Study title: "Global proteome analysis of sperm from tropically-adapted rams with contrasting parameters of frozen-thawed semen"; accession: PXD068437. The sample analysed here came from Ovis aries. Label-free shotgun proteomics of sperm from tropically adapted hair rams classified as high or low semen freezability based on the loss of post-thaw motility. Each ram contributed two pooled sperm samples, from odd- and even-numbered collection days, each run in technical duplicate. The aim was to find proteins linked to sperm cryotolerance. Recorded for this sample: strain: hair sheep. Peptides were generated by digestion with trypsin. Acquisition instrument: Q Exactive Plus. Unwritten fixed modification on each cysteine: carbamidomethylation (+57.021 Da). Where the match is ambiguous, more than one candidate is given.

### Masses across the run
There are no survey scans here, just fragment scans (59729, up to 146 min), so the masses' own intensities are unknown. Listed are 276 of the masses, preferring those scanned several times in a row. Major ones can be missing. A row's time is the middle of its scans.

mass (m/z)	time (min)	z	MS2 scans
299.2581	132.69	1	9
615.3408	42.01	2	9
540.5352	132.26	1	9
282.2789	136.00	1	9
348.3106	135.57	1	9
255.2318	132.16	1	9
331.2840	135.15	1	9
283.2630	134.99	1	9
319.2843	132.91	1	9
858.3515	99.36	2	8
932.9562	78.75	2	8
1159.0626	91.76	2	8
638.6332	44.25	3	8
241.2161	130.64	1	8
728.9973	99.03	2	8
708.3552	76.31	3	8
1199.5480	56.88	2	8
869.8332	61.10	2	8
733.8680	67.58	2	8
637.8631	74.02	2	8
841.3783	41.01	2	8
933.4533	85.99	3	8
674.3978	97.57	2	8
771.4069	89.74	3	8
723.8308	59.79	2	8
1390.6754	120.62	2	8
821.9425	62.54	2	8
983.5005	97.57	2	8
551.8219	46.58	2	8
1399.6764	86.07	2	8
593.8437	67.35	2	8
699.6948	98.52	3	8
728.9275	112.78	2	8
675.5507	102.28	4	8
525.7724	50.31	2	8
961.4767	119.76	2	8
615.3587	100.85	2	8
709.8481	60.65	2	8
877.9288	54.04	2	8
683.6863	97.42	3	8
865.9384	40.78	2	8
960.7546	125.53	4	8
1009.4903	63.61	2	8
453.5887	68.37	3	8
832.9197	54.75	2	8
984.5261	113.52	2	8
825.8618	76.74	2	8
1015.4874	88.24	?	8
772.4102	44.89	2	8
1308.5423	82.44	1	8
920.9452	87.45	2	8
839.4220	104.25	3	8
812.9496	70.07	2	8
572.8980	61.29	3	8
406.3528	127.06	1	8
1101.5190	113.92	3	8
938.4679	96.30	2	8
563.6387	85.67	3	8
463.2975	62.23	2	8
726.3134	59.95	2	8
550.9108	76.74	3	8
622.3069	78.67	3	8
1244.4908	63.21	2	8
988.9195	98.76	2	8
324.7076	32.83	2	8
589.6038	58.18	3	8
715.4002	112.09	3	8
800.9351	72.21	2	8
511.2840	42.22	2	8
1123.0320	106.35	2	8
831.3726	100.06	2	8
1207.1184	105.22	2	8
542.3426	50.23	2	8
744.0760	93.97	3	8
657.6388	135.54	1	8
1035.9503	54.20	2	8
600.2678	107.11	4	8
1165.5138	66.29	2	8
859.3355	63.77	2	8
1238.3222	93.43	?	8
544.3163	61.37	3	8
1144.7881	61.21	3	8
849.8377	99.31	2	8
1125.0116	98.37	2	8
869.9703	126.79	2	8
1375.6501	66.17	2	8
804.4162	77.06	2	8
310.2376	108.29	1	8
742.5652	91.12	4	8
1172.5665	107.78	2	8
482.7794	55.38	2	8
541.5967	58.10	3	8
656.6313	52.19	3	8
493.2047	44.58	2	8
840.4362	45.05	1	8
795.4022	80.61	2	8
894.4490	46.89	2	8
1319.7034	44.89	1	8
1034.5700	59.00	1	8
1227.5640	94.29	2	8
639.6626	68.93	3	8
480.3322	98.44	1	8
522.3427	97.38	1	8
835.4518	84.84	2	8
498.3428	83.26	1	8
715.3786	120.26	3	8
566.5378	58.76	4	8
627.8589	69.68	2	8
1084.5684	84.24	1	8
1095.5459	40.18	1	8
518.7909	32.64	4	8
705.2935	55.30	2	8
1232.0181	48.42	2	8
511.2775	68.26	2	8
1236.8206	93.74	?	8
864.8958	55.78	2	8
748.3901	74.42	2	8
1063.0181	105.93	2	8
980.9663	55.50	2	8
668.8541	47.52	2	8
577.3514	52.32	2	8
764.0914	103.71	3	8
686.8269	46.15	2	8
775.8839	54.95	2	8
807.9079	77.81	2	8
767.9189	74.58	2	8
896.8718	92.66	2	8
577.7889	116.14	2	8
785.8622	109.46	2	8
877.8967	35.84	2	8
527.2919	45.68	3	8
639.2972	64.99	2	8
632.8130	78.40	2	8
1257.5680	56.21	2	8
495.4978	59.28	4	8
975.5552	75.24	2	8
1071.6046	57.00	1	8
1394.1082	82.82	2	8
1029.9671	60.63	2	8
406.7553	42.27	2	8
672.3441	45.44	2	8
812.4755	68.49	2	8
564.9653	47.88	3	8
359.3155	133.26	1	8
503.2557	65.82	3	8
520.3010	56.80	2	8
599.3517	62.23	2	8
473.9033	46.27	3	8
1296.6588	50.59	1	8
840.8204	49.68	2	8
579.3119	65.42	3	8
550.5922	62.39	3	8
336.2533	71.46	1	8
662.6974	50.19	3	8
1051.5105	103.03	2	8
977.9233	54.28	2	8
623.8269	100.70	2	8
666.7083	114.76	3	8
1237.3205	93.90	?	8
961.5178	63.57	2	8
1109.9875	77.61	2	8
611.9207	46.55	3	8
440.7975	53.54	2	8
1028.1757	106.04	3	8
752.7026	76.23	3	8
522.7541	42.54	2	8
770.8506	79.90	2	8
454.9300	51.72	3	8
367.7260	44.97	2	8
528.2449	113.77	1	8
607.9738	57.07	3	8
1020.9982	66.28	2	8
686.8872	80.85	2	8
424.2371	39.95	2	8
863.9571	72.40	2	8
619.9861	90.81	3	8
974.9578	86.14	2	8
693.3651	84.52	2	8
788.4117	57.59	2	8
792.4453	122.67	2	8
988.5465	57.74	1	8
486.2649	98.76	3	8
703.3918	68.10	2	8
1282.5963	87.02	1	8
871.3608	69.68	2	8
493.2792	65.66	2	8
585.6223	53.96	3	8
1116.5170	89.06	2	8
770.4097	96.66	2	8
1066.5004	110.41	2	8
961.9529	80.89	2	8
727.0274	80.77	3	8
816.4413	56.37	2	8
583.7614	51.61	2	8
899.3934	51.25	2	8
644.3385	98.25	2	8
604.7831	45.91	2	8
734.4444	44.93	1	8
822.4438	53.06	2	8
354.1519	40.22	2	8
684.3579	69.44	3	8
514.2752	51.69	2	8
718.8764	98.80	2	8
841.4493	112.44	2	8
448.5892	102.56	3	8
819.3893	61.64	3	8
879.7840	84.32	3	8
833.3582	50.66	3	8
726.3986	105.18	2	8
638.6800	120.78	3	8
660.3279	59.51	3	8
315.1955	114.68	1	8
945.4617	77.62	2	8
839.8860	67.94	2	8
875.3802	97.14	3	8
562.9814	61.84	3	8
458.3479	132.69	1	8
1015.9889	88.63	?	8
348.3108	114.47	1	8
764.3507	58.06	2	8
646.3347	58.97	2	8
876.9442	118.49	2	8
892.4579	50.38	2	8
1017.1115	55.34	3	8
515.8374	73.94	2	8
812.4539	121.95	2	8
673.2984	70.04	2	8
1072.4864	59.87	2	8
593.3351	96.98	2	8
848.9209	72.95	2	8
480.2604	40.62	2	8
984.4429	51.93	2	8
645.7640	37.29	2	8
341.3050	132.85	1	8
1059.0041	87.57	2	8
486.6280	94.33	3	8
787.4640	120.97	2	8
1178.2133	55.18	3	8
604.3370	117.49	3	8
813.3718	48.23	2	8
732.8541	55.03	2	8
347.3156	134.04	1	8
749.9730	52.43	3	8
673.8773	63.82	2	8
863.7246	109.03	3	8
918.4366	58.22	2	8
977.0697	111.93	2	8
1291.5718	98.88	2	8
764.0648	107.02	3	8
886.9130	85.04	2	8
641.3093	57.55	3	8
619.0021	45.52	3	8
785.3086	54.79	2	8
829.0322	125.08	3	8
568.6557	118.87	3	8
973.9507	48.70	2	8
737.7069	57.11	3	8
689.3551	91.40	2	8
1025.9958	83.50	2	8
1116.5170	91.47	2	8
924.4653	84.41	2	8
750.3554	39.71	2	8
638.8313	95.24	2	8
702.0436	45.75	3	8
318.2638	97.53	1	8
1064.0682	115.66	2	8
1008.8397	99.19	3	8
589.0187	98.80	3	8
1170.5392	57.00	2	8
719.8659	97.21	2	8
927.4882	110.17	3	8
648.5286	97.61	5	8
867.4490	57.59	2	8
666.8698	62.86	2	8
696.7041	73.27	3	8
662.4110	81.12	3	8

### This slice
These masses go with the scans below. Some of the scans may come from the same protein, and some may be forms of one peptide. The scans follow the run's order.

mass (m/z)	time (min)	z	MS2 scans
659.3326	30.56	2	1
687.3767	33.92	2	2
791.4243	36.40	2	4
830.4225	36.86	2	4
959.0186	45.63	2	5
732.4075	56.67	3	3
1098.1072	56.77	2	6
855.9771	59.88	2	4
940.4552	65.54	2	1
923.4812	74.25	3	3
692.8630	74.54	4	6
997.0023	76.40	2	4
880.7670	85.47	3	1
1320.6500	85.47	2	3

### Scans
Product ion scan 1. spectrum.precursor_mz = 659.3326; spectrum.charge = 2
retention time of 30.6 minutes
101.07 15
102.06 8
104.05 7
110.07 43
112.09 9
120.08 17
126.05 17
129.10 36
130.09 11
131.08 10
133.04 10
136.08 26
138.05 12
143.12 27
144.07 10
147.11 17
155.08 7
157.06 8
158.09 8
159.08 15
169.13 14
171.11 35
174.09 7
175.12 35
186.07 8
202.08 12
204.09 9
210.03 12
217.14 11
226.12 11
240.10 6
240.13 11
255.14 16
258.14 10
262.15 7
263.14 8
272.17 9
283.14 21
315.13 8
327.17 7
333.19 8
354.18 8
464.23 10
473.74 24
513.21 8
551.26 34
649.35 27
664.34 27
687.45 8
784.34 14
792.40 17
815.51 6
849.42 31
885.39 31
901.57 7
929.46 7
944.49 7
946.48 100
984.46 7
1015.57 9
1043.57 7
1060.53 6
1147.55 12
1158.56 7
Ranking:
1) VASNPGQLSMASR	near certain, 99%
Ions assigned: y1 = 175.12, y2 = 262.15, y3 = 333.19, y4 = 464.23, y5 = 551.26, y6 = 664.34, y7 = 792.40, y8 = 849.42, y9 = 946.48, y9²⁺ = 473.74, y10 = 1060.53, y11 = 1147.55, b2 = 171.11, b3 = 258.14, y1-NH3 = 158.09, y9-NH3 = 929.46, b3-H2O = 240.13, b4-H2O = 354.18, a2 = 143.12, internal AS-CO = 131.08, internal PG = 155.08, internal AS = 159.08, internal SN-CO = 174.09, internal SN = 202.08, internal PGQ = 283.14, Q immonium = 101.07, M immonium = 104.05, R-NH3 immonium = 112.09

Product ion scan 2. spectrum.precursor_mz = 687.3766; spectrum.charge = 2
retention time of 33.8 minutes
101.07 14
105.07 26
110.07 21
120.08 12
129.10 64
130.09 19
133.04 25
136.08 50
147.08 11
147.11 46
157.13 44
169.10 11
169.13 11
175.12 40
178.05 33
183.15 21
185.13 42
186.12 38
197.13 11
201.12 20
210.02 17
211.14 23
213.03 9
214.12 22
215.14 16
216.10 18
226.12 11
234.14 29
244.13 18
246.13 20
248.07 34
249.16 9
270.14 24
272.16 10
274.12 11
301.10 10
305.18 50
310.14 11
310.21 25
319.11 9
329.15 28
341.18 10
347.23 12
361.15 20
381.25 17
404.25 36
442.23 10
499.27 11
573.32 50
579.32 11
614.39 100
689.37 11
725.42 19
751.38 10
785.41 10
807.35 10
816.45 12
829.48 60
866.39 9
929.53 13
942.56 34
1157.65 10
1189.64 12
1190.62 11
Ranking:
1) LASCLSQPIVASK	near certain, 99%
Ions assigned: y1 = 147.11, y2 = 234.14, y3 = 305.18, y4 = 404.25, y6 = 614.39, y8 = 829.48, y9 = 942.56, b2 = 185.13, b3 = 272.16, y1-H2O = 129.10, y1-NH3 = 130.09, y7-NH3 = 725.42, a2 = 157.13, internal ASC-H2O = 301.10, internal PIV = 310.21, internal ASC = 319.11, internal SCL = 361.15, internal PIVA = 381.25, Q immonium = 101.07, C(cam) immonium = 133.04

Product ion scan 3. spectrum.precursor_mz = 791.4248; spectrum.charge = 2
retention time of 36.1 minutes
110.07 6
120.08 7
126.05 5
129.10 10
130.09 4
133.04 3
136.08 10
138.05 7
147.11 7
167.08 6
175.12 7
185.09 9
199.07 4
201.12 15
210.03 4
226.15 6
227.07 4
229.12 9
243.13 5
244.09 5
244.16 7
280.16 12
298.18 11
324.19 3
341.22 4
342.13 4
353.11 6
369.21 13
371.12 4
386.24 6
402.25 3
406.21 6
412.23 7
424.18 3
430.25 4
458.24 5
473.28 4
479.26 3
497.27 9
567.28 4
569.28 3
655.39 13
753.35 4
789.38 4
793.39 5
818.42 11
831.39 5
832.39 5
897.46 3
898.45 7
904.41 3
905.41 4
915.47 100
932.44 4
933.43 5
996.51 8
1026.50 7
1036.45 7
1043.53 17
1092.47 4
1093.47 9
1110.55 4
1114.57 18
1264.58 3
Ranking:
1) VAPSLAQPPMTSGVAR	very likely, 90%
Ions assigned: y1 = 175.12, y4 = 402.25, y8 = 818.42, y9 = 915.47, y9²⁺ = 458.24, y10 = 1043.53, y11 = 1114.57, y9-H2O = 897.46, y9-NH3 = 898.45, y10-NH3 = 1026.50, internal PSL-H2O = 280.16, internal PSL = 298.18, internal APSL = 369.21, internal PSLAQ = 497.27

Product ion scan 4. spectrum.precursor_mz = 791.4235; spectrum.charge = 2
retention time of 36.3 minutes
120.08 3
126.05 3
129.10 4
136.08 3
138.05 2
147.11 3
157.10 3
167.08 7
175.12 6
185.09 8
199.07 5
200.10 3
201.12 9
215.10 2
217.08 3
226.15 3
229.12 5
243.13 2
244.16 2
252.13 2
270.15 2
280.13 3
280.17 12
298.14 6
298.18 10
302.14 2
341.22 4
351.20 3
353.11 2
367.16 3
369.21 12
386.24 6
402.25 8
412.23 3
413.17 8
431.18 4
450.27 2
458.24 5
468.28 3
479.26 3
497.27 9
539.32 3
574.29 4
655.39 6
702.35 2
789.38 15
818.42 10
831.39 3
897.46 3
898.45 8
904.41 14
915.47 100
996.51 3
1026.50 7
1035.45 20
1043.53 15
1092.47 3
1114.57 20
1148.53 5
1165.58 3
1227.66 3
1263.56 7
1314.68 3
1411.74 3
The same precursor as scan 3 and at about the same time. Recurring here: scan 3's y1, y4, y8, y9, y9²⁺, y10 and y11.
Ranking:
1) VAPSLAQPPMTSGVAR	near certain, 99%
Ions assigned: y1 = 175.12, y4 = 402.25, y8 = 818.42, y9 = 915.47, y9²⁺ = 458.24, y10 = 1043.53, y11 = 1114.57, y12 = 1227.66, y13 = 1314.68, y14 = 1411.74, b5 = 468.28, b6 = 539.32, y9-H2O = 897.46, y9-NH3 = 898.45, y10-NH3 = 1026.50, b5-H2O = 450.27, internal GV-CO = 129.10, internal GV = 157.10, internal PS-H2O = 167.08, internal PS = 185.09, internal AQ = 200.10, internal SL = 201.12, internal PSL-H2O = 280.17, internal PSL = 298.18, internal APSL = 369.21, internal PSLAQ = 497.27

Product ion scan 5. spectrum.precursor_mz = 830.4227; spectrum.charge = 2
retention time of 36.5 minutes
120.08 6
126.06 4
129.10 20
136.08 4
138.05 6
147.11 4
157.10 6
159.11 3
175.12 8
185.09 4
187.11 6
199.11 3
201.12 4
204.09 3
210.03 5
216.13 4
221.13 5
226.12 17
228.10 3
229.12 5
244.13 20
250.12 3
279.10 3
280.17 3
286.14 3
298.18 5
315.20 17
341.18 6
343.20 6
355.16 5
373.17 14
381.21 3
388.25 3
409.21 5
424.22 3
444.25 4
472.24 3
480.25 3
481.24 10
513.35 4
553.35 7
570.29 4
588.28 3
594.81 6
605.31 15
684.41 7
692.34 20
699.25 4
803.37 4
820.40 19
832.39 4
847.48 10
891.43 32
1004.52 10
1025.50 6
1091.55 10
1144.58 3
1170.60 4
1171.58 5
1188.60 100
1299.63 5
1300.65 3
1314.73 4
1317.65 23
Ranking:
1) VSGVEPSLAQSPMTTR	near certain, 99%
Ions assigned: y1 = 175.12, y5 = 605.31, y6 = 692.34, y7 = 820.40, y8 = 891.43, y9 = 1004.52, y10 = 1091.55, y11 = 1188.60, y11²⁺ = 594.81, y12 = 1317.65, b2 = 187.11, b3 = 244.13, b4 = 343.20, b5 = 472.24, y5-NH3 = 588.28, y7-NH3 = 803.37, y11-H2O = 1170.60, y11-NH3 = 1171.58, y12-H2O = 1299.63, b3-H2O = 226.12, a2 = 159.11, a3 = 216.13, a4 = 315.20, a5 = 444.25, internal GV-CO = 129.10, internal GV = 157.10, internal PS = 185.09, internal SL = 201.12, internal VE = 229.12, internal PSL-H2O = 280.17, internal GVE = 286.14, internal PSL = 298.18, internal SGVE = 373.17

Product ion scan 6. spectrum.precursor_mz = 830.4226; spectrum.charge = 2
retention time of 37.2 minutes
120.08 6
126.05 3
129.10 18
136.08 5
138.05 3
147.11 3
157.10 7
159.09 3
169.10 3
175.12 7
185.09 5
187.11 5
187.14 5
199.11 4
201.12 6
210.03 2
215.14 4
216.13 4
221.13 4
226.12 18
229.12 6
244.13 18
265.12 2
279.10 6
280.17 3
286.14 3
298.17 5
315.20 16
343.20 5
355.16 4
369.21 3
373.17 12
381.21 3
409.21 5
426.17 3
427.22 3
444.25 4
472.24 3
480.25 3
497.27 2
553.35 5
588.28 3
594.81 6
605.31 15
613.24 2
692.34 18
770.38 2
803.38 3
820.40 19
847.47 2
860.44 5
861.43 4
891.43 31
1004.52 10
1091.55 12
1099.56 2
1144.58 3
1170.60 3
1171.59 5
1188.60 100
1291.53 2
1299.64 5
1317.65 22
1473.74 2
The same precursor as scan 5. Shared peaks include that scan's y6, y7, y8, y9, y10, y11, y11²⁺ and y12.
Ranking:
1) VSGVEPSLAQSPMTTR	near certain, 99%
Ions assigned: y1 = 175.12, y5 = 605.31, y6 = 692.34, y7 = 820.40, y8 = 891.43, y9 = 1004.52, y10 = 1091.55, y11 = 1188.60, y11²⁺ = 594.81, y12 = 1317.65, y14 = 1473.74, b2 = 187.11, b3 = 244.13, b4 = 343.20, b5 = 472.24, y5-NH3 = 588.28, y7-NH3 = 803.38, y11-H2O = 1170.60, y11-NH3 = 1171.59, y12-H2O = 1299.64, b2-H2O = 169.10, b3-H2O = 226.12, a3 = 216.13, a4 = 315.20, a5 = 444.25, internal GV-CO = 129.10, internal GV = 157.10, internal PS = 185.09, internal SL = 201.12, internal VE = 229.12, internal PSL-H2O = 280.17, internal GVE = 286.14, internal PSL = 298.17, internal PSLA = 369.21, internal SGVE = 373.17, internal EPSL = 427.22, internal PSLAQ = 497.27

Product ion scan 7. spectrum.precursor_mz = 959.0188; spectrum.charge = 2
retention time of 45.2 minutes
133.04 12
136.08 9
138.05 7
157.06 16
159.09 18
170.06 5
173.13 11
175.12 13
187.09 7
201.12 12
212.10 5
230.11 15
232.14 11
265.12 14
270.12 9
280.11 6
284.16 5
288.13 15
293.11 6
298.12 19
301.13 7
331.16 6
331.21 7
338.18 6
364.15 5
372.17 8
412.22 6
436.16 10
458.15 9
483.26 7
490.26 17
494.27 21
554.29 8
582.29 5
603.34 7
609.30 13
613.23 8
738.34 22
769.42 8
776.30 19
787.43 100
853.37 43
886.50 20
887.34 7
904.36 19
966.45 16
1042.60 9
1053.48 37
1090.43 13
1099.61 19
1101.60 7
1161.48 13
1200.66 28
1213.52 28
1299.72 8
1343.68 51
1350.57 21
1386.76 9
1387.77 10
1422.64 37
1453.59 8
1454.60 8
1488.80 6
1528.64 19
Ranking:
1) SLTQTSVTGGVVPSLGQASK	near certain, 99%
Ions assigned: y5 = 490.26, y6 = 603.34, y8 = 787.43, y9 = 886.50, y11 = 1042.60, y12 = 1099.61, y13 = 1200.66, y14 = 1299.72, y15 = 1386.76, b2 = 201.12, y8-H2O = 769.42, b3-H2O = 284.16, b4-H2O = 412.22, a2 = 173.13, internal TQT = 331.16, internal PSLGQ = 483.26, internal PSLGQA = 554.29, y15 13C = 1387.77

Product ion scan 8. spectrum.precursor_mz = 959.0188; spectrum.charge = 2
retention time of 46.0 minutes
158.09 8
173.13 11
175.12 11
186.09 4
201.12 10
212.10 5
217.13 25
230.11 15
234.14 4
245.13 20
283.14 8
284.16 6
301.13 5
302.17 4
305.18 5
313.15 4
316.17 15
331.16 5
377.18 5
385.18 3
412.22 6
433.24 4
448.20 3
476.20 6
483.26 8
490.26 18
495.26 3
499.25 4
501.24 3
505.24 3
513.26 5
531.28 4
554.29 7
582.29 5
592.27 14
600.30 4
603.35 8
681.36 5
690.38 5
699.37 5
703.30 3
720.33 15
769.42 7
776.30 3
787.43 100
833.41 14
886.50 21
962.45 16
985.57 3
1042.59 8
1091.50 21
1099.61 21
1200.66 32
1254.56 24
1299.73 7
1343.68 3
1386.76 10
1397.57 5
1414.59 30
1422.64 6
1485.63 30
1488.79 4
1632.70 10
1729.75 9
The same precursor as scan 7. Shared peaks include that scan's y6, y8, y9, y11, y12, y13, y14 and y15.
Ranking:
1) SLTQTSVTGGVVPSLGQASK	near certain, 99%
Ions assigned: y2 = 234.14, y3 = 305.18, y4 = 433.24, y5 = 490.26, y6 = 603.35, y7 = 690.38, y8 = 787.43, y9 = 886.50, y10 = 985.57, y11 = 1042.59, y12 = 1099.61, y13 = 1200.66, y14 = 1299.73, y15 = 1386.76, b2 = 201.12, b3 = 302.17, b5 = 531.28, y8-H2O = 769.42, b3-H2O = 284.16, b4-H2O = 412.22, b5-H2O = 513.26, b6-H2O = 600.30, b7-H2O = 699.37, a2 = 173.13, internal TQ-H2O = 212.10, internal TQ = 230.11, internal TQT-H2O = 313.15, internal TQT = 331.16, internal PSLGQ = 483.26, internal PSLGQA = 554.29
Another precursor seems to contribute: NAPFACYEEIQSQSDR (2+), giving y1 = 175.12, b2 = 186.09, b3 = 283.14, y3 = 377.18, b5 = 501.24, y4 = 505.24, y5 = 592.27, y6 = 720.33, y7 = 833.41, y8 = 962.45, y9 = 1091.50, y10 = 1254.56, y11 = 1414.59, y12 = 1485.63, y13 = 1632.70, y14 = 1729.75

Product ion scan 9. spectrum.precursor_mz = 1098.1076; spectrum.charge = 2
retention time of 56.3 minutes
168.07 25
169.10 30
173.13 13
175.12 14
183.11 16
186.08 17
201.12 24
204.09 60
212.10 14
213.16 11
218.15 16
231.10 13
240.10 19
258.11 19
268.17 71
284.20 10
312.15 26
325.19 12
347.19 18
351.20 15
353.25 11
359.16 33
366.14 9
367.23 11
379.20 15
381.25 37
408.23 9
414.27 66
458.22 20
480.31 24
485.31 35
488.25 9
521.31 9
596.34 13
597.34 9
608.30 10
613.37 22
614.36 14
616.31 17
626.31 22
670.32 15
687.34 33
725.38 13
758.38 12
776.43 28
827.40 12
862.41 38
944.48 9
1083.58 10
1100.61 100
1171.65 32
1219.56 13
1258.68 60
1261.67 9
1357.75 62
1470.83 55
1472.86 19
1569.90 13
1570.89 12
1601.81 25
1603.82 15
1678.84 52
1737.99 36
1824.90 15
Ranking:
1) VTEQPAVIVSAPNLYQAPVAK	near certain, 99%
Ions assigned: y2 = 218.15, y4 = 414.27, y5 = 485.31, y6 = 613.37, y7 = 776.43, y10 = 1100.61, y11 = 1171.65, y12 = 1258.68, y13 = 1357.75, y14 = 1470.83, y15 = 1569.90, y17 = 1737.99, b2 = 201.12, b4 = 458.22, b6 = 626.31, b7 = 725.38, y6-NH3 = 596.34, y10-NH3 = 1083.58, b2-H2O = 183.11, b3-H2O = 312.15, b6-H2O = 608.30, a2 = 173.13, internal PA = 169.10, internal PN = 212.10, internal VI = 213.16, internal TE = 231.10, internal EQ-H2O = 240.10, internal EQ = 258.11, internal PAV = 268.17, internal AVI = 284.20, internal PNL = 325.19, internal TEQ = 359.16, internal PAVI = 381.25, internal PNLY = 488.25, internal PNLYQ = 616.31, internal PNLYQA = 687.34

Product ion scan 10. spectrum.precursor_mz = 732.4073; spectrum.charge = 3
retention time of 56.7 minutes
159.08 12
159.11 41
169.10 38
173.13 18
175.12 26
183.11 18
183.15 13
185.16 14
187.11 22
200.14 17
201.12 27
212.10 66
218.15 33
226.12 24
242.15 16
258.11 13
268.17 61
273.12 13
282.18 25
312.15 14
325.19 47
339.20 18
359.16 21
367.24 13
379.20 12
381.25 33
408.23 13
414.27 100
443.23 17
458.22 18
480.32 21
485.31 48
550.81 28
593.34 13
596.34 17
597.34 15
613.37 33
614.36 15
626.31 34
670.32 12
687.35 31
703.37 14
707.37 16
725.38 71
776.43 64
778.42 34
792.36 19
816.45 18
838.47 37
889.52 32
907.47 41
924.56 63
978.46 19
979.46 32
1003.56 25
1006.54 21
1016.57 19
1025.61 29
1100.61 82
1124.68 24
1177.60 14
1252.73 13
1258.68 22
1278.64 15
The same neutral mass as scan 9, in a different charge state and at about the same time. Shared peaks include scan 9's b7, y2, y4, y5, y6, y7, y10 and y12.
Ranking:
1) VTEQPAVIVSAPNLYQAPVAK	near certain, 99%
Ions assigned: y2 = 218.15, y3²⁺ = 159.11, y4 = 414.27, y5 = 485.31, y6 = 613.37, y7 = 776.43, y8 = 889.52, y9 = 1003.56, y10 = 1100.61, y10²⁺ = 550.81, y12 = 1258.68, b2 = 201.12, b4 = 458.22, b6 = 626.31, b7 = 725.38, b8 = 838.47, y2-H2O = 200.14, y6-NH3 = 596.34, b2-H2O = 183.11, b3-H2O = 312.15, b7-H2O = 707.37, a2 = 173.13, internal SA = 159.08, internal PA = 169.10, internal VS = 187.11, internal PN = 212.10, internal QP = 226.12, internal EQ = 258.11, internal PAV = 268.17, internal PNL = 325.19, internal APVA = 339.20, internal TEQ = 359.16, internal PAVI = 381.25, internal PAVIV = 480.32, internal PNLYQA = 687.35

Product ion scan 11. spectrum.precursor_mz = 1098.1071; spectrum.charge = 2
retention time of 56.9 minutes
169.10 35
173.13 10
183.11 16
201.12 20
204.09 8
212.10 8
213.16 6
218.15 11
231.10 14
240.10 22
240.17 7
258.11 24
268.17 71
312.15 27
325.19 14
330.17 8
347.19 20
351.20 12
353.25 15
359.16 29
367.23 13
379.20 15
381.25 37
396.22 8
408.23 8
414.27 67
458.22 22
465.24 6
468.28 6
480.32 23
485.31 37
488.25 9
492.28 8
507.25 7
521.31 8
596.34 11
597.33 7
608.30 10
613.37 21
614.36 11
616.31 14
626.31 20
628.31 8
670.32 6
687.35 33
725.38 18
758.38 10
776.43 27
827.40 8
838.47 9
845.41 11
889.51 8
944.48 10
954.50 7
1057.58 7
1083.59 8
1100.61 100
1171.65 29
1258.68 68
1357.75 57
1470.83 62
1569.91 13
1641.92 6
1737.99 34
The same neutral mass as scan 10, at another charge and at about the same time. Shared peaks include that scan's y2, y4, y5, y6, y7, y8, y10 and y12.
Ranking:
1) VTEQPAVIVSAPNLYQAPVAK	near certain, 99%
Ions assigned: y2 = 218.15, y4 = 414.27, y5 = 485.31, y6 = 613.37, y7 = 776.43, y8 = 889.51, y10 = 1100.61, y11 = 1171.65, y12 = 1258.68, y13 = 1357.75, y14 = 1470.83, y15 = 1569.91, y17 = 1737.99, b2 = 201.12, b3 = 330.17, b4 = 458.22, b6 = 626.31, b7 = 725.38, b8 = 838.47, y5-NH3 = 468.28, y6-NH3 = 596.34, y10-NH3 = 1083.59, b2-H2O = 183.11, b3-H2O = 312.15, b6-H2O = 608.30, a2 = 173.13, internal PA = 169.10, internal PN = 212.10, internal VI = 213.16, internal TE = 231.10, internal EQ-H2O = 240.10, internal EQ = 258.11, internal PAV = 268.17, internal PNL = 325.19, internal TEQ = 359.16, internal PAVI = 381.25, internal QPAV = 396.22, internal PAVIV = 480.32, internal PNLY = 488.25, internal PNLYQ = 616.31, internal PNLYQA = 687.35

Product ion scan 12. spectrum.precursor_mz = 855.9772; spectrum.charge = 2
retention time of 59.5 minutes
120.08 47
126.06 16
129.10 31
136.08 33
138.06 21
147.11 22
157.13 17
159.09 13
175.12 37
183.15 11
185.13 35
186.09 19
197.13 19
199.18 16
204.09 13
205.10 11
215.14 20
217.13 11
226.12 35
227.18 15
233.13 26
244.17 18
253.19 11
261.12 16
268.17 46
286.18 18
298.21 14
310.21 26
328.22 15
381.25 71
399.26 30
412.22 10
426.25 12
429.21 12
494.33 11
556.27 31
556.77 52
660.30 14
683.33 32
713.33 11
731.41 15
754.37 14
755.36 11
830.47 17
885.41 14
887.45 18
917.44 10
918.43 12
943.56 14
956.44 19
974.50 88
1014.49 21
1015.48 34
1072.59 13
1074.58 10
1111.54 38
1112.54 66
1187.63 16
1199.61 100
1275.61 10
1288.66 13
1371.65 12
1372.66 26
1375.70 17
Ranking:
1) LALTLPQPSMTSGVAPK	very likely, 90%
Ions assigned: y1 = 147.11, y2 = 244.17, y10 = 974.50, y12 = 1199.61, b2 = 185.13, b3 = 298.21, b4 = 399.26, y1-H2O = 129.10, b4-H2O = 381.25, b5-H2O = 494.33, a2 = 157.13, internal VAP = 268.17, internal ALT = 286.18, internal LTL-H2O = 310.21, internal LTL = 328.22

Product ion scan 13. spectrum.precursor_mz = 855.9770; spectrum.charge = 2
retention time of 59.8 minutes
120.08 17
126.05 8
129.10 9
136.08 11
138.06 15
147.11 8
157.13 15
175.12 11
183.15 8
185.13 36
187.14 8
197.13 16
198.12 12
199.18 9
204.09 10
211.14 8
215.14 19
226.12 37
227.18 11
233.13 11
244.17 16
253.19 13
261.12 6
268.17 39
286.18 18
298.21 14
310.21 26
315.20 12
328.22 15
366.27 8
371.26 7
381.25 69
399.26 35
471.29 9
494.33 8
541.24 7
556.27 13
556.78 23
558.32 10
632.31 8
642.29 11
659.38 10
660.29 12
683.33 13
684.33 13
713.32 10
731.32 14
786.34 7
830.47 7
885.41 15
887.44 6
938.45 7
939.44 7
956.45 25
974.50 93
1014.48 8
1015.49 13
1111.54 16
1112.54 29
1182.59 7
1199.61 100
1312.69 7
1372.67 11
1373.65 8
Same precursor as scan 12 and at about the same time. Recurring here: that scan's b2, b3, b4, y1, y2, y10 and y12.
Ranking:
1) LALTLPQPSMTSGVAPK	near certain, 99%
Ions assigned: y1 = 147.11, y2 = 244.17, y3 = 315.20, y5 = 471.29, y6 = 558.32, y7 = 659.38, y10 = 974.50, y12 = 1199.61, y13 = 1312.69, b2 = 185.13, b3 = 298.21, b4 = 399.26, y1-H2O = 129.10, y12-NH3 = 1182.59, b4-H2O = 381.25, b5-H2O = 494.33, a2 = 157.13, a4 = 371.26, internal LP-CO = 183.15, internal LT-CO = 187.14, internal LT-H2O = 197.13, internal PQ-CO = 198.12, internal LP = 211.14, internal LT = 215.14, internal PQ = 226.12, internal VAP = 268.17, internal ALT = 286.18, internal LTL-H2O = 310.21, internal LTL = 328.22, internal PQPSM = 541.24, internal PQPSMT = 642.29

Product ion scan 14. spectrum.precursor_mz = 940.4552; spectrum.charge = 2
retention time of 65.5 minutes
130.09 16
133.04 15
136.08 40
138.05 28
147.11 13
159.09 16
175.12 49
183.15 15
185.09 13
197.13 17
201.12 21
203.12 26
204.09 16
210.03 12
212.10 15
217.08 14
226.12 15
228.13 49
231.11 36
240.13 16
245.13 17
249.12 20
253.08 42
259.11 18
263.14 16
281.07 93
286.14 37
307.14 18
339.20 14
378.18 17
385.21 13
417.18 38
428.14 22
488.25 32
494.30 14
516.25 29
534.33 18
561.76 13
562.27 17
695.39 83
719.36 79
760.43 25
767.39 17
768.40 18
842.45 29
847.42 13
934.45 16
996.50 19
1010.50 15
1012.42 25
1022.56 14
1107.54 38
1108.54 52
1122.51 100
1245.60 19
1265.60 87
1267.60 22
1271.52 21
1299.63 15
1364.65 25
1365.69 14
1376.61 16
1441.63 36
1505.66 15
Ranking:
1) MVEGVVPSFSQPLMACK	near certain, 99%
Ions assigned: y1 = 147.11, y2 = 307.14, y3 = 378.18, y6 = 719.36, y7 = 847.42, y8 = 934.45, y11 = 1265.60, y12 = 1364.65, b2 = 231.11, b4 = 417.18, b5 = 516.25, y1-NH3 = 130.09, a2 = 203.12, a5 = 488.25, internal QPL = 339.20, internal VEGV = 385.21, C(cam) immonium = 133.04

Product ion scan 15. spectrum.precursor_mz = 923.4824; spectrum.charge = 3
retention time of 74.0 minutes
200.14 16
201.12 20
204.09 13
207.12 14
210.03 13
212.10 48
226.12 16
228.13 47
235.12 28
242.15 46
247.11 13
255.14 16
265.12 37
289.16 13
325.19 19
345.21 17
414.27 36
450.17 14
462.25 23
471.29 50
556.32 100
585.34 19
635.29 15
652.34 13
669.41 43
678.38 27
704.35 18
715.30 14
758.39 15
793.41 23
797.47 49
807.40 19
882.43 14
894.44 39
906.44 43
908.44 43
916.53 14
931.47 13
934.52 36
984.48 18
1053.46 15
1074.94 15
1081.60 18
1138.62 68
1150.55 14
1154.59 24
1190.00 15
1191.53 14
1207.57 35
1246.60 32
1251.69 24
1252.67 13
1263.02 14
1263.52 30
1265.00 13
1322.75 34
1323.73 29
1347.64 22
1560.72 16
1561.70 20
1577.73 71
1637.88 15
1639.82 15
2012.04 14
Ranking:
1) GVAPHPQAPEFSEVALGFHQLPGIGGR	near certain, 99%
Ions assigned: y3 = 289.16, y6 = 556.32, y7 = 669.41, y8 = 797.47, y9 = 934.52, y10 = 1081.60, y11 = 1138.62, y12 = 1251.69, y13 = 1322.75, y16 = 1637.88, b3 = 228.13, b4 = 325.19, b5 = 462.25, b8 = 758.39, b10 = 984.48, b13 = 1347.64, b16-NH3²⁺ = 807.40, a3 = 200.14, internal ALG = 242.15

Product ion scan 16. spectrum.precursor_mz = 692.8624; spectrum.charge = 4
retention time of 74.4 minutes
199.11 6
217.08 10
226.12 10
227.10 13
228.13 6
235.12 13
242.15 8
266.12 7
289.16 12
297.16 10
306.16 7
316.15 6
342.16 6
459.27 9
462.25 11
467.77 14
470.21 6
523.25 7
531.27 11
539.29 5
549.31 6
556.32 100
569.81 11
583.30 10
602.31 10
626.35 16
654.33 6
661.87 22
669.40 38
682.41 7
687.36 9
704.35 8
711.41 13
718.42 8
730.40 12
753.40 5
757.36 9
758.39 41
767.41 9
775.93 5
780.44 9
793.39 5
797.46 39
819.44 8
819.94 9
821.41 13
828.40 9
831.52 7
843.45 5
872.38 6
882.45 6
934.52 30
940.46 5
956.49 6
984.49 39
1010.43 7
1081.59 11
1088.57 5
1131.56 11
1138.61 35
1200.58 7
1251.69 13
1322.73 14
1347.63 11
The same neutral mass as scan 15, at another charge and at about the same time. Shared peaks include that scan's y6, y7, y8, y9, y10, y11, y12 and y13.
Ranking:
1) GVAPHPQAPEFSEVALGFHQLPGIGGR	near certain, 99%
Ions assigned: y3 = 289.16, y5 = 459.27, y6 = 556.32, y7 = 669.40, y8 = 797.46, y9 = 934.52, y9²⁺ = 467.77, y10 = 1081.59, y11 = 1138.61, y11²⁺ = 569.81, y12 = 1251.69, y12²⁺ = 626.35, y13 = 1322.73, y13²⁺ = 661.87, y14²⁺ = 711.41, y15²⁺ = 775.93, y16²⁺ = 819.44, b3 = 228.13, b5 = 462.25, b7 = 687.36, b8 = 758.39, b10 = 984.49, b11 = 1131.56, b13 = 1347.63, y6-NH3 = 539.29, y8-NH3 = 780.44, y15-NH3²⁺ = 767.41, b12-H2O = 1200.58, a8 = 730.40, a10 = 956.49, internal PE-CO = 199.11, internal SE = 217.08, internal PQ = 226.12, internal PE = 227.10, internal PH = 235.12, internal QL = 242.15, internal HQ = 266.12, internal PQA = 297.16, internal APH = 306.16, internal SEV = 316.15, internal GFH = 342.16, internal PQAPE = 523.25, internal PHPQA = 531.27, y16²⁺ 13C = 819.94

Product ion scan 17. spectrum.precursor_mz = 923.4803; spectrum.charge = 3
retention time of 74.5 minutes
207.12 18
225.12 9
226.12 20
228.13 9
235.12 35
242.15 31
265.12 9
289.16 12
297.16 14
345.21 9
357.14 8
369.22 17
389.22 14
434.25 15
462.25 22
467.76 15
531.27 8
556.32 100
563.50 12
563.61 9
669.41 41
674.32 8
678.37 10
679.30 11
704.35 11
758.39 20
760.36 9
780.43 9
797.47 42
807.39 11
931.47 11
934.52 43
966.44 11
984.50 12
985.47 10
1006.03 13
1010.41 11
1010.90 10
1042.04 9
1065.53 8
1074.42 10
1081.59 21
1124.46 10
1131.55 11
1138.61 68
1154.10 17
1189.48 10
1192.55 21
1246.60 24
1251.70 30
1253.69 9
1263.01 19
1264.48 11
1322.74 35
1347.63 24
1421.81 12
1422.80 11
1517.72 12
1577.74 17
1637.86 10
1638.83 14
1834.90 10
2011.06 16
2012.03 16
Same neutral mass as scan 16, in a different charge state and at about the same time. Shared peaks include that scan's y7, y8, y9, y9²⁺, y10, y11, y12 and y13.
Ranking:
1) GVAPHPQAPEFSEVALGFHQLPGIGGR	near certain, 99%
Ions assigned: y3 = 289.16, y6 = 556.32, y7 = 669.41, y8 = 797.47, y9 = 934.52, y9²⁺ = 467.76, y10 = 1081.59, y11 = 1138.61, y12 = 1251.70, y13 = 1322.74, y14 = 1421.81, y16 = 1637.86, y19 = 2011.06, y19²⁺ = 1006.03, y22²⁺ = 1154.10, b3 = 228.13, b5 = 462.25, b8 = 758.39, b10 = 984.50, b11 = 1131.55, b13 = 1347.63, b13²⁺ = 674.32, b15 = 1517.72, b18 = 1834.90, y8-NH3 = 780.43, b16-NH3²⁺ = 807.39, a5 = 434.25, internal PH-CO = 207.12, internal PQ = 226.12, internal PH = 235.12, internal QL = 242.15, internal PQA = 297.16, internal ALGF = 389.22, internal PHPQA = 531.27

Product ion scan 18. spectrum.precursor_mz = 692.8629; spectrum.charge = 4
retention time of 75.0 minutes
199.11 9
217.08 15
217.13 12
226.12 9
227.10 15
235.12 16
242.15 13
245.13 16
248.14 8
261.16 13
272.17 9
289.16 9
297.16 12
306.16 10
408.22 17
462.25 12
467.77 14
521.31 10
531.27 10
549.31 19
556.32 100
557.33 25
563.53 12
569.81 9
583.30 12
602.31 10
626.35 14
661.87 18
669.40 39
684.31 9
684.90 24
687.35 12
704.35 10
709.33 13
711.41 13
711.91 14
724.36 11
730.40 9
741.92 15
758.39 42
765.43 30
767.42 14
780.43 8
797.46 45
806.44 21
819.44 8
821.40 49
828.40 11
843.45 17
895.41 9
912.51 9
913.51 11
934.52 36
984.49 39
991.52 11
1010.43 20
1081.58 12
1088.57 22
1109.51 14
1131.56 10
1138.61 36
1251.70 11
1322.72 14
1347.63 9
The same precursor as scan 16. Shared peaks include that scan's y11, y11²⁺, y12, y12²⁺, y13, y13²⁺, y14²⁺ and y16²⁺.
Ranking:
1) GVAPHPQAPEFSEVALGFHQLPGIGGR	near certain, 99%
Ions assigned: y3 = 289.16, y6 = 556.32, y7 = 669.40, y8 = 797.46, y9 = 934.52, y9²⁺ = 467.77, y10 = 1081.58, y11 = 1138.61, y11²⁺ = 569.81, y12 = 1251.70, y12²⁺ = 626.35, y13 = 1322.72, y13²⁺ = 661.87, y14²⁺ = 711.41, y16²⁺ = 819.44, b5 = 462.25, b7 = 687.35, b8 = 758.39, b10 = 984.49, b11 = 1131.56, b13 = 1347.63, y8-NH3 = 780.43, y15-NH3²⁺ = 767.42, a8 = 730.40, internal PE-CO = 199.11, internal SE = 217.08, internal PQ = 226.12, internal PE = 227.10, internal PH = 235.12, internal QL = 242.15, internal PQA = 297.16, internal APH = 306.16, internal PHPQA = 531.27, y14²⁺ 13C = 711.91

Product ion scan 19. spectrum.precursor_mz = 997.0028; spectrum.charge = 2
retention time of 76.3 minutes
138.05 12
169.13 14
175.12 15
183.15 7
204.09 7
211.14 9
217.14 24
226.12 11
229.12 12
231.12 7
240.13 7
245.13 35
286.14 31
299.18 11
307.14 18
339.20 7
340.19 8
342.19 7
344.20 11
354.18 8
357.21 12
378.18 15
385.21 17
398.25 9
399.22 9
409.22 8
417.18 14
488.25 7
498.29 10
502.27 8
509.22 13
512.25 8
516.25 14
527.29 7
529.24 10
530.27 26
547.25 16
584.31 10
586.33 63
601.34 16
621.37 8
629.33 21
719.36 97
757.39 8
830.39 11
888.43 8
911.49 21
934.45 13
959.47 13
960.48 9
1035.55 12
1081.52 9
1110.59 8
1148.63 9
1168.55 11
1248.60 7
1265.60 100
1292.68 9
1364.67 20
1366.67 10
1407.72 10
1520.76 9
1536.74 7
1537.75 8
Against scan 14, this peptide measures about 113.10 Da heavier. Recurring here: that scan's y2, y3, y6, y8, y11 and y12. Moved by the same mass: scan 14's b4 to 530.27 (b5 here), b5 to 629.33 (b6 here).
Ranking:
1) LMVEGVVPSFSQPLMACK	near certain, 99%
Ions assigned: y2 = 307.14, y3 = 378.18, y4 = 509.22, y6 = 719.36, y8 = 934.45, y9 = 1081.52, y10 = 1168.55, y11 = 1265.60, y12 = 1364.67, y14 = 1520.76, b2 = 245.13, b3 = 344.20, b5 = 530.27, b6 = 629.33, y7-NH3 = 830.39, b5-H2O = 512.25, a2 = 217.14, a5 = 502.27, a6 = 601.34, internal PL-CO = 183.15, internal PL = 211.14, internal QP = 226.12, internal VE = 229.12, internal MV = 231.12, internal VEG = 286.14, internal QPL = 339.20, internal PLM = 342.19, internal VEGV = 385.21, internal MVEG = 417.18, internal PSFSQ = 547.25

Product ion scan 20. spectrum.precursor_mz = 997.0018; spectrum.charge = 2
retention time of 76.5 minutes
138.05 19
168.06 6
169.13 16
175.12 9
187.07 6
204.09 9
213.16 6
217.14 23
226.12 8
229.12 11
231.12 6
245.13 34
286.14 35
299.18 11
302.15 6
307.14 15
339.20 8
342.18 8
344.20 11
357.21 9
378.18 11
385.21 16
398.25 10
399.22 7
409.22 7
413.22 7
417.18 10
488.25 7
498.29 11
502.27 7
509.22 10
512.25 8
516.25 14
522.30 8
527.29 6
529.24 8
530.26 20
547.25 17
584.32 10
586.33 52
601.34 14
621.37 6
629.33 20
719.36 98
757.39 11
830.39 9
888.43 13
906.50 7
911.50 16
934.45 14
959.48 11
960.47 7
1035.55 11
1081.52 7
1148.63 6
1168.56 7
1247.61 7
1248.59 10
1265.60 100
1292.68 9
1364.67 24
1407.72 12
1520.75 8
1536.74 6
The same precursor as scan 19 and at about the same time. Recurring here: that scan's y4, y6, y8, y9, y10, y11, y12 and y14.
Ranking:
1) LMVEGVVPSFSQPLMACK	near certain, 99%
Ions assigned: y2 = 307.14, y3 = 378.18, y4 = 509.22, y6 = 719.36, y8 = 934.45, y9 = 1081.52, y10 = 1168.56, y11 = 1265.60, y12 = 1364.67, y14 = 1520.75, b2 = 245.13, b3 = 344.20, b5 = 530.26, b6 = 629.33, y7-NH3 = 830.39, b5-H2O = 512.25, a2 = 217.14, a5 = 502.27, a6 = 601.34, internal EG = 187.07, internal QP = 226.12, internal VE = 229.12, internal MV = 231.12, internal VEG = 286.14, internal QPL = 339.20, internal PLM = 342.18, internal VEGV = 385.21, internal PLMA = 413.22, internal MVEG = 417.18, internal PSFSQ = 547.25

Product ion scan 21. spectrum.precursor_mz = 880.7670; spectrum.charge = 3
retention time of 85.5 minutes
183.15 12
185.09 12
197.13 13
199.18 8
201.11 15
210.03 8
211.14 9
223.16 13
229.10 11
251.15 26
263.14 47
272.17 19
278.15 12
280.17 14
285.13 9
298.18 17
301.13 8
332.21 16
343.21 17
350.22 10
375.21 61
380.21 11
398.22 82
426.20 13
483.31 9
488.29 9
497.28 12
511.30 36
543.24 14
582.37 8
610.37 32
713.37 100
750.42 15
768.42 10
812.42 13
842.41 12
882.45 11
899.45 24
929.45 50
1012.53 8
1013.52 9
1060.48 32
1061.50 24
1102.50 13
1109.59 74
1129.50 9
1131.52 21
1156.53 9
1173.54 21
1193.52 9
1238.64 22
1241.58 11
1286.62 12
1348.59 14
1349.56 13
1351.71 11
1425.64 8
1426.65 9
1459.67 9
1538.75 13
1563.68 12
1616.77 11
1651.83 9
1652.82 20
Ranking:
1) GTPSLAQLPVISGAGCAMSEPSWAPR	very likely, 90%
Ions assigned: y2 = 272.17, y3 = 343.21, y6 = 713.37, y7 = 842.41, y8 = 929.45, y9 = 1060.48, y10 = 1131.52, y12 = 1348.59, y15 = 1563.68, b8 = 768.42, b8-H2O = 750.42, internal PSL-H2O = 280.17, internal PSL = 298.18
Another precursor seems to contribute: LPDNVTFEEGALIEPLSVGIHACR (3+), giving b2 = 211.14, y4 = 543.24, y7 = 812.42, y8 = 899.45, b10 = 1102.50, y10 = 1109.59, b11 = 1173.54, b12 = 1286.62, y12 = 1351.71

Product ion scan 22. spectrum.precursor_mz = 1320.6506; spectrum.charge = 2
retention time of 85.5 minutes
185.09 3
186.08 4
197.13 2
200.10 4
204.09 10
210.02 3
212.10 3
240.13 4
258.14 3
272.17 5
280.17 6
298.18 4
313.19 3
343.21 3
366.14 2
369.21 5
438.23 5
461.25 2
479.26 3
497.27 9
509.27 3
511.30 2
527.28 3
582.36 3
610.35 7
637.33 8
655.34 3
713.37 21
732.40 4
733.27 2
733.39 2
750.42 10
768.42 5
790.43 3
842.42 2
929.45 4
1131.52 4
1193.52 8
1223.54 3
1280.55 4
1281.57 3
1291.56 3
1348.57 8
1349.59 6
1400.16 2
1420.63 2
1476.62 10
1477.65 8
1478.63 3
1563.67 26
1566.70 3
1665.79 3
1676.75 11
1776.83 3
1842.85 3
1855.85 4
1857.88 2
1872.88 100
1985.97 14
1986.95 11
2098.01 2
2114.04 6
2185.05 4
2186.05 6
Same neutral mass as scan 21, at another charge and at about the same time. The peaks in common include scan 21's y2, y3, y6, y7, y8, y10, y12 and y15.
Ranking:
1) GTPSLAQLPVISGAGCAMSEPSWAPR	near certain, 98%
Ions assigned: y2 = 272.17, y3 = 343.21, y6 = 713.37, y7 = 842.42, y8 = 929.45, y10 = 1131.52, y11 = 1291.56, y12 = 1348.57, y14 = 1476.62, y15 = 1563.67, y16 = 1676.75, y18 = 1872.88, y19 = 1985.97, y20 = 2114.04, y21 = 2185.05, b6 = 527.28, b7 = 655.34, b8 = 768.42, y18-NH3 = 1855.85, b5-H2O = 438.23, b6-H2O = 509.27, b7-H2O = 637.33, b8-H2O = 750.42, internal PS = 185.09, internal PV = 197.13, internal AQ = 200.10, internal ISG-H2O = 240.13, internal ISG = 258.14, internal PSL-H2O = 280.17, internal PSL = 298.18, internal LAQ = 313.19, internal PSLA = 369.21, internal PSLAQ = 497.27, internal PSLAQL = 610.35, y21 13C = 2186.05

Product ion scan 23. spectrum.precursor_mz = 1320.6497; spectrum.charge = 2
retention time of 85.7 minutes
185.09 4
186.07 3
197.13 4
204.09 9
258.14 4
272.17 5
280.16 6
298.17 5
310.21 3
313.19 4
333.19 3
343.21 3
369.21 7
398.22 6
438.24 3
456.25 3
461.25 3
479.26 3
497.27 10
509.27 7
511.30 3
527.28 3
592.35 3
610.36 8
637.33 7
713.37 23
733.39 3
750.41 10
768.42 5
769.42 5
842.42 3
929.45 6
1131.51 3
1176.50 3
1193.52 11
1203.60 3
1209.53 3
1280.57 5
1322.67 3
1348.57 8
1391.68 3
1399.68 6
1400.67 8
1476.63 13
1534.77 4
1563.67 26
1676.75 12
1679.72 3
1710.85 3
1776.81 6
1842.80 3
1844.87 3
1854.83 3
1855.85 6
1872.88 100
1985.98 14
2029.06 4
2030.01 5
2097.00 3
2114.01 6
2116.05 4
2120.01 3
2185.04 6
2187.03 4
Same precursor as scan 22 and at about the same time. Recurring here: scan 22's y12, y14, y15, y16, y18, y19, y20 and y21.
Ranking:
1) GTPSLAQLPVISGAGCAMSEPSWAPR	near certain, 98%
Ions assigned: y2 = 272.17, y3 = 343.21, y6 = 713.37, y7 = 842.42, y8 = 929.45, y10 = 1131.51, y12 = 1348.57, y14 = 1476.63, y15 = 1563.67, y16 = 1676.75, y18 = 1872.88, y19 = 1985.98, y20 = 2114.01, y21 = 2185.04, b5 = 456.25, b6 = 527.28, b8 = 768.42, y18-H2O = 1854.83, y18-NH3 = 1855.85, y20-NH3 = 2097.00, b5-H2O = 438.24, b6-H2O = 509.27, b7-H2O = 637.33, b8-H2O = 750.41, internal PS = 185.09, internal PV = 197.13, internal ISG = 258.14, internal PSL-H2O = 280.16, internal PSL = 298.17, internal LPV = 310.21, internal LAQ = 313.19, internal PSLA = 369.21, internal PSLAQ = 497.27

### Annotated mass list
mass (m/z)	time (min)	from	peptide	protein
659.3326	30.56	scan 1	VASNPGQLSMASR	IQCN
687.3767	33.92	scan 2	LASCLSQPIVASK	IQCN
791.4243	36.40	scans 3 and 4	VAPSLAQPPMTSGVAR	IQCN
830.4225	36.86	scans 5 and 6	VSGVEPSLAQSPMTTR	IQCN
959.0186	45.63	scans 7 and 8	SLTQTSVTGGVVPSLGQASK	IQCN
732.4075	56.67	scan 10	VTEQPAVIVSAPNLYQAPVAK	IQCN
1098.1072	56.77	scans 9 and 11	VTEQPAVIVSAPNLYQAPVAK	IQCN
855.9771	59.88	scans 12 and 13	LALTLPQPSMTSGVAPK	IQCN
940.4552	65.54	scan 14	MVEGVVPSFSQPLMACK	IQCN
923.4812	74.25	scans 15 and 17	GVAPHPQAPEFSEVALGFHQLPGIGGR	IQCN
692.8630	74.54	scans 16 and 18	GVAPHPQAPEFSEVALGFHQLPGIGGR	IQCN
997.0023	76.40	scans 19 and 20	LMVEGVVPSFSQPLMACK	IQCN
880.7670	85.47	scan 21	GTPSLAQLPVISGAGCAMSEPSWAPR	IQCN
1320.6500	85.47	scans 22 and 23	GTPSLAQLPVISGAGCAMSEPSWAPR	IQCN

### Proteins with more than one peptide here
- Scans 1, 2, 3, 4, 5, 6, 7, 8, 9, 10, 11, 12, 13, 14, 15, 16, 17, 18, 19, 20, 21, 22 and 23: 11 peptides of Uncharacterized protein (IQCN, A0AC11ESG5). These scans cover residues 1759-1784, 1819-1853, 1889-1940, 1993-2018, 2081-2107 and 2111-2131 of its 3692 residues.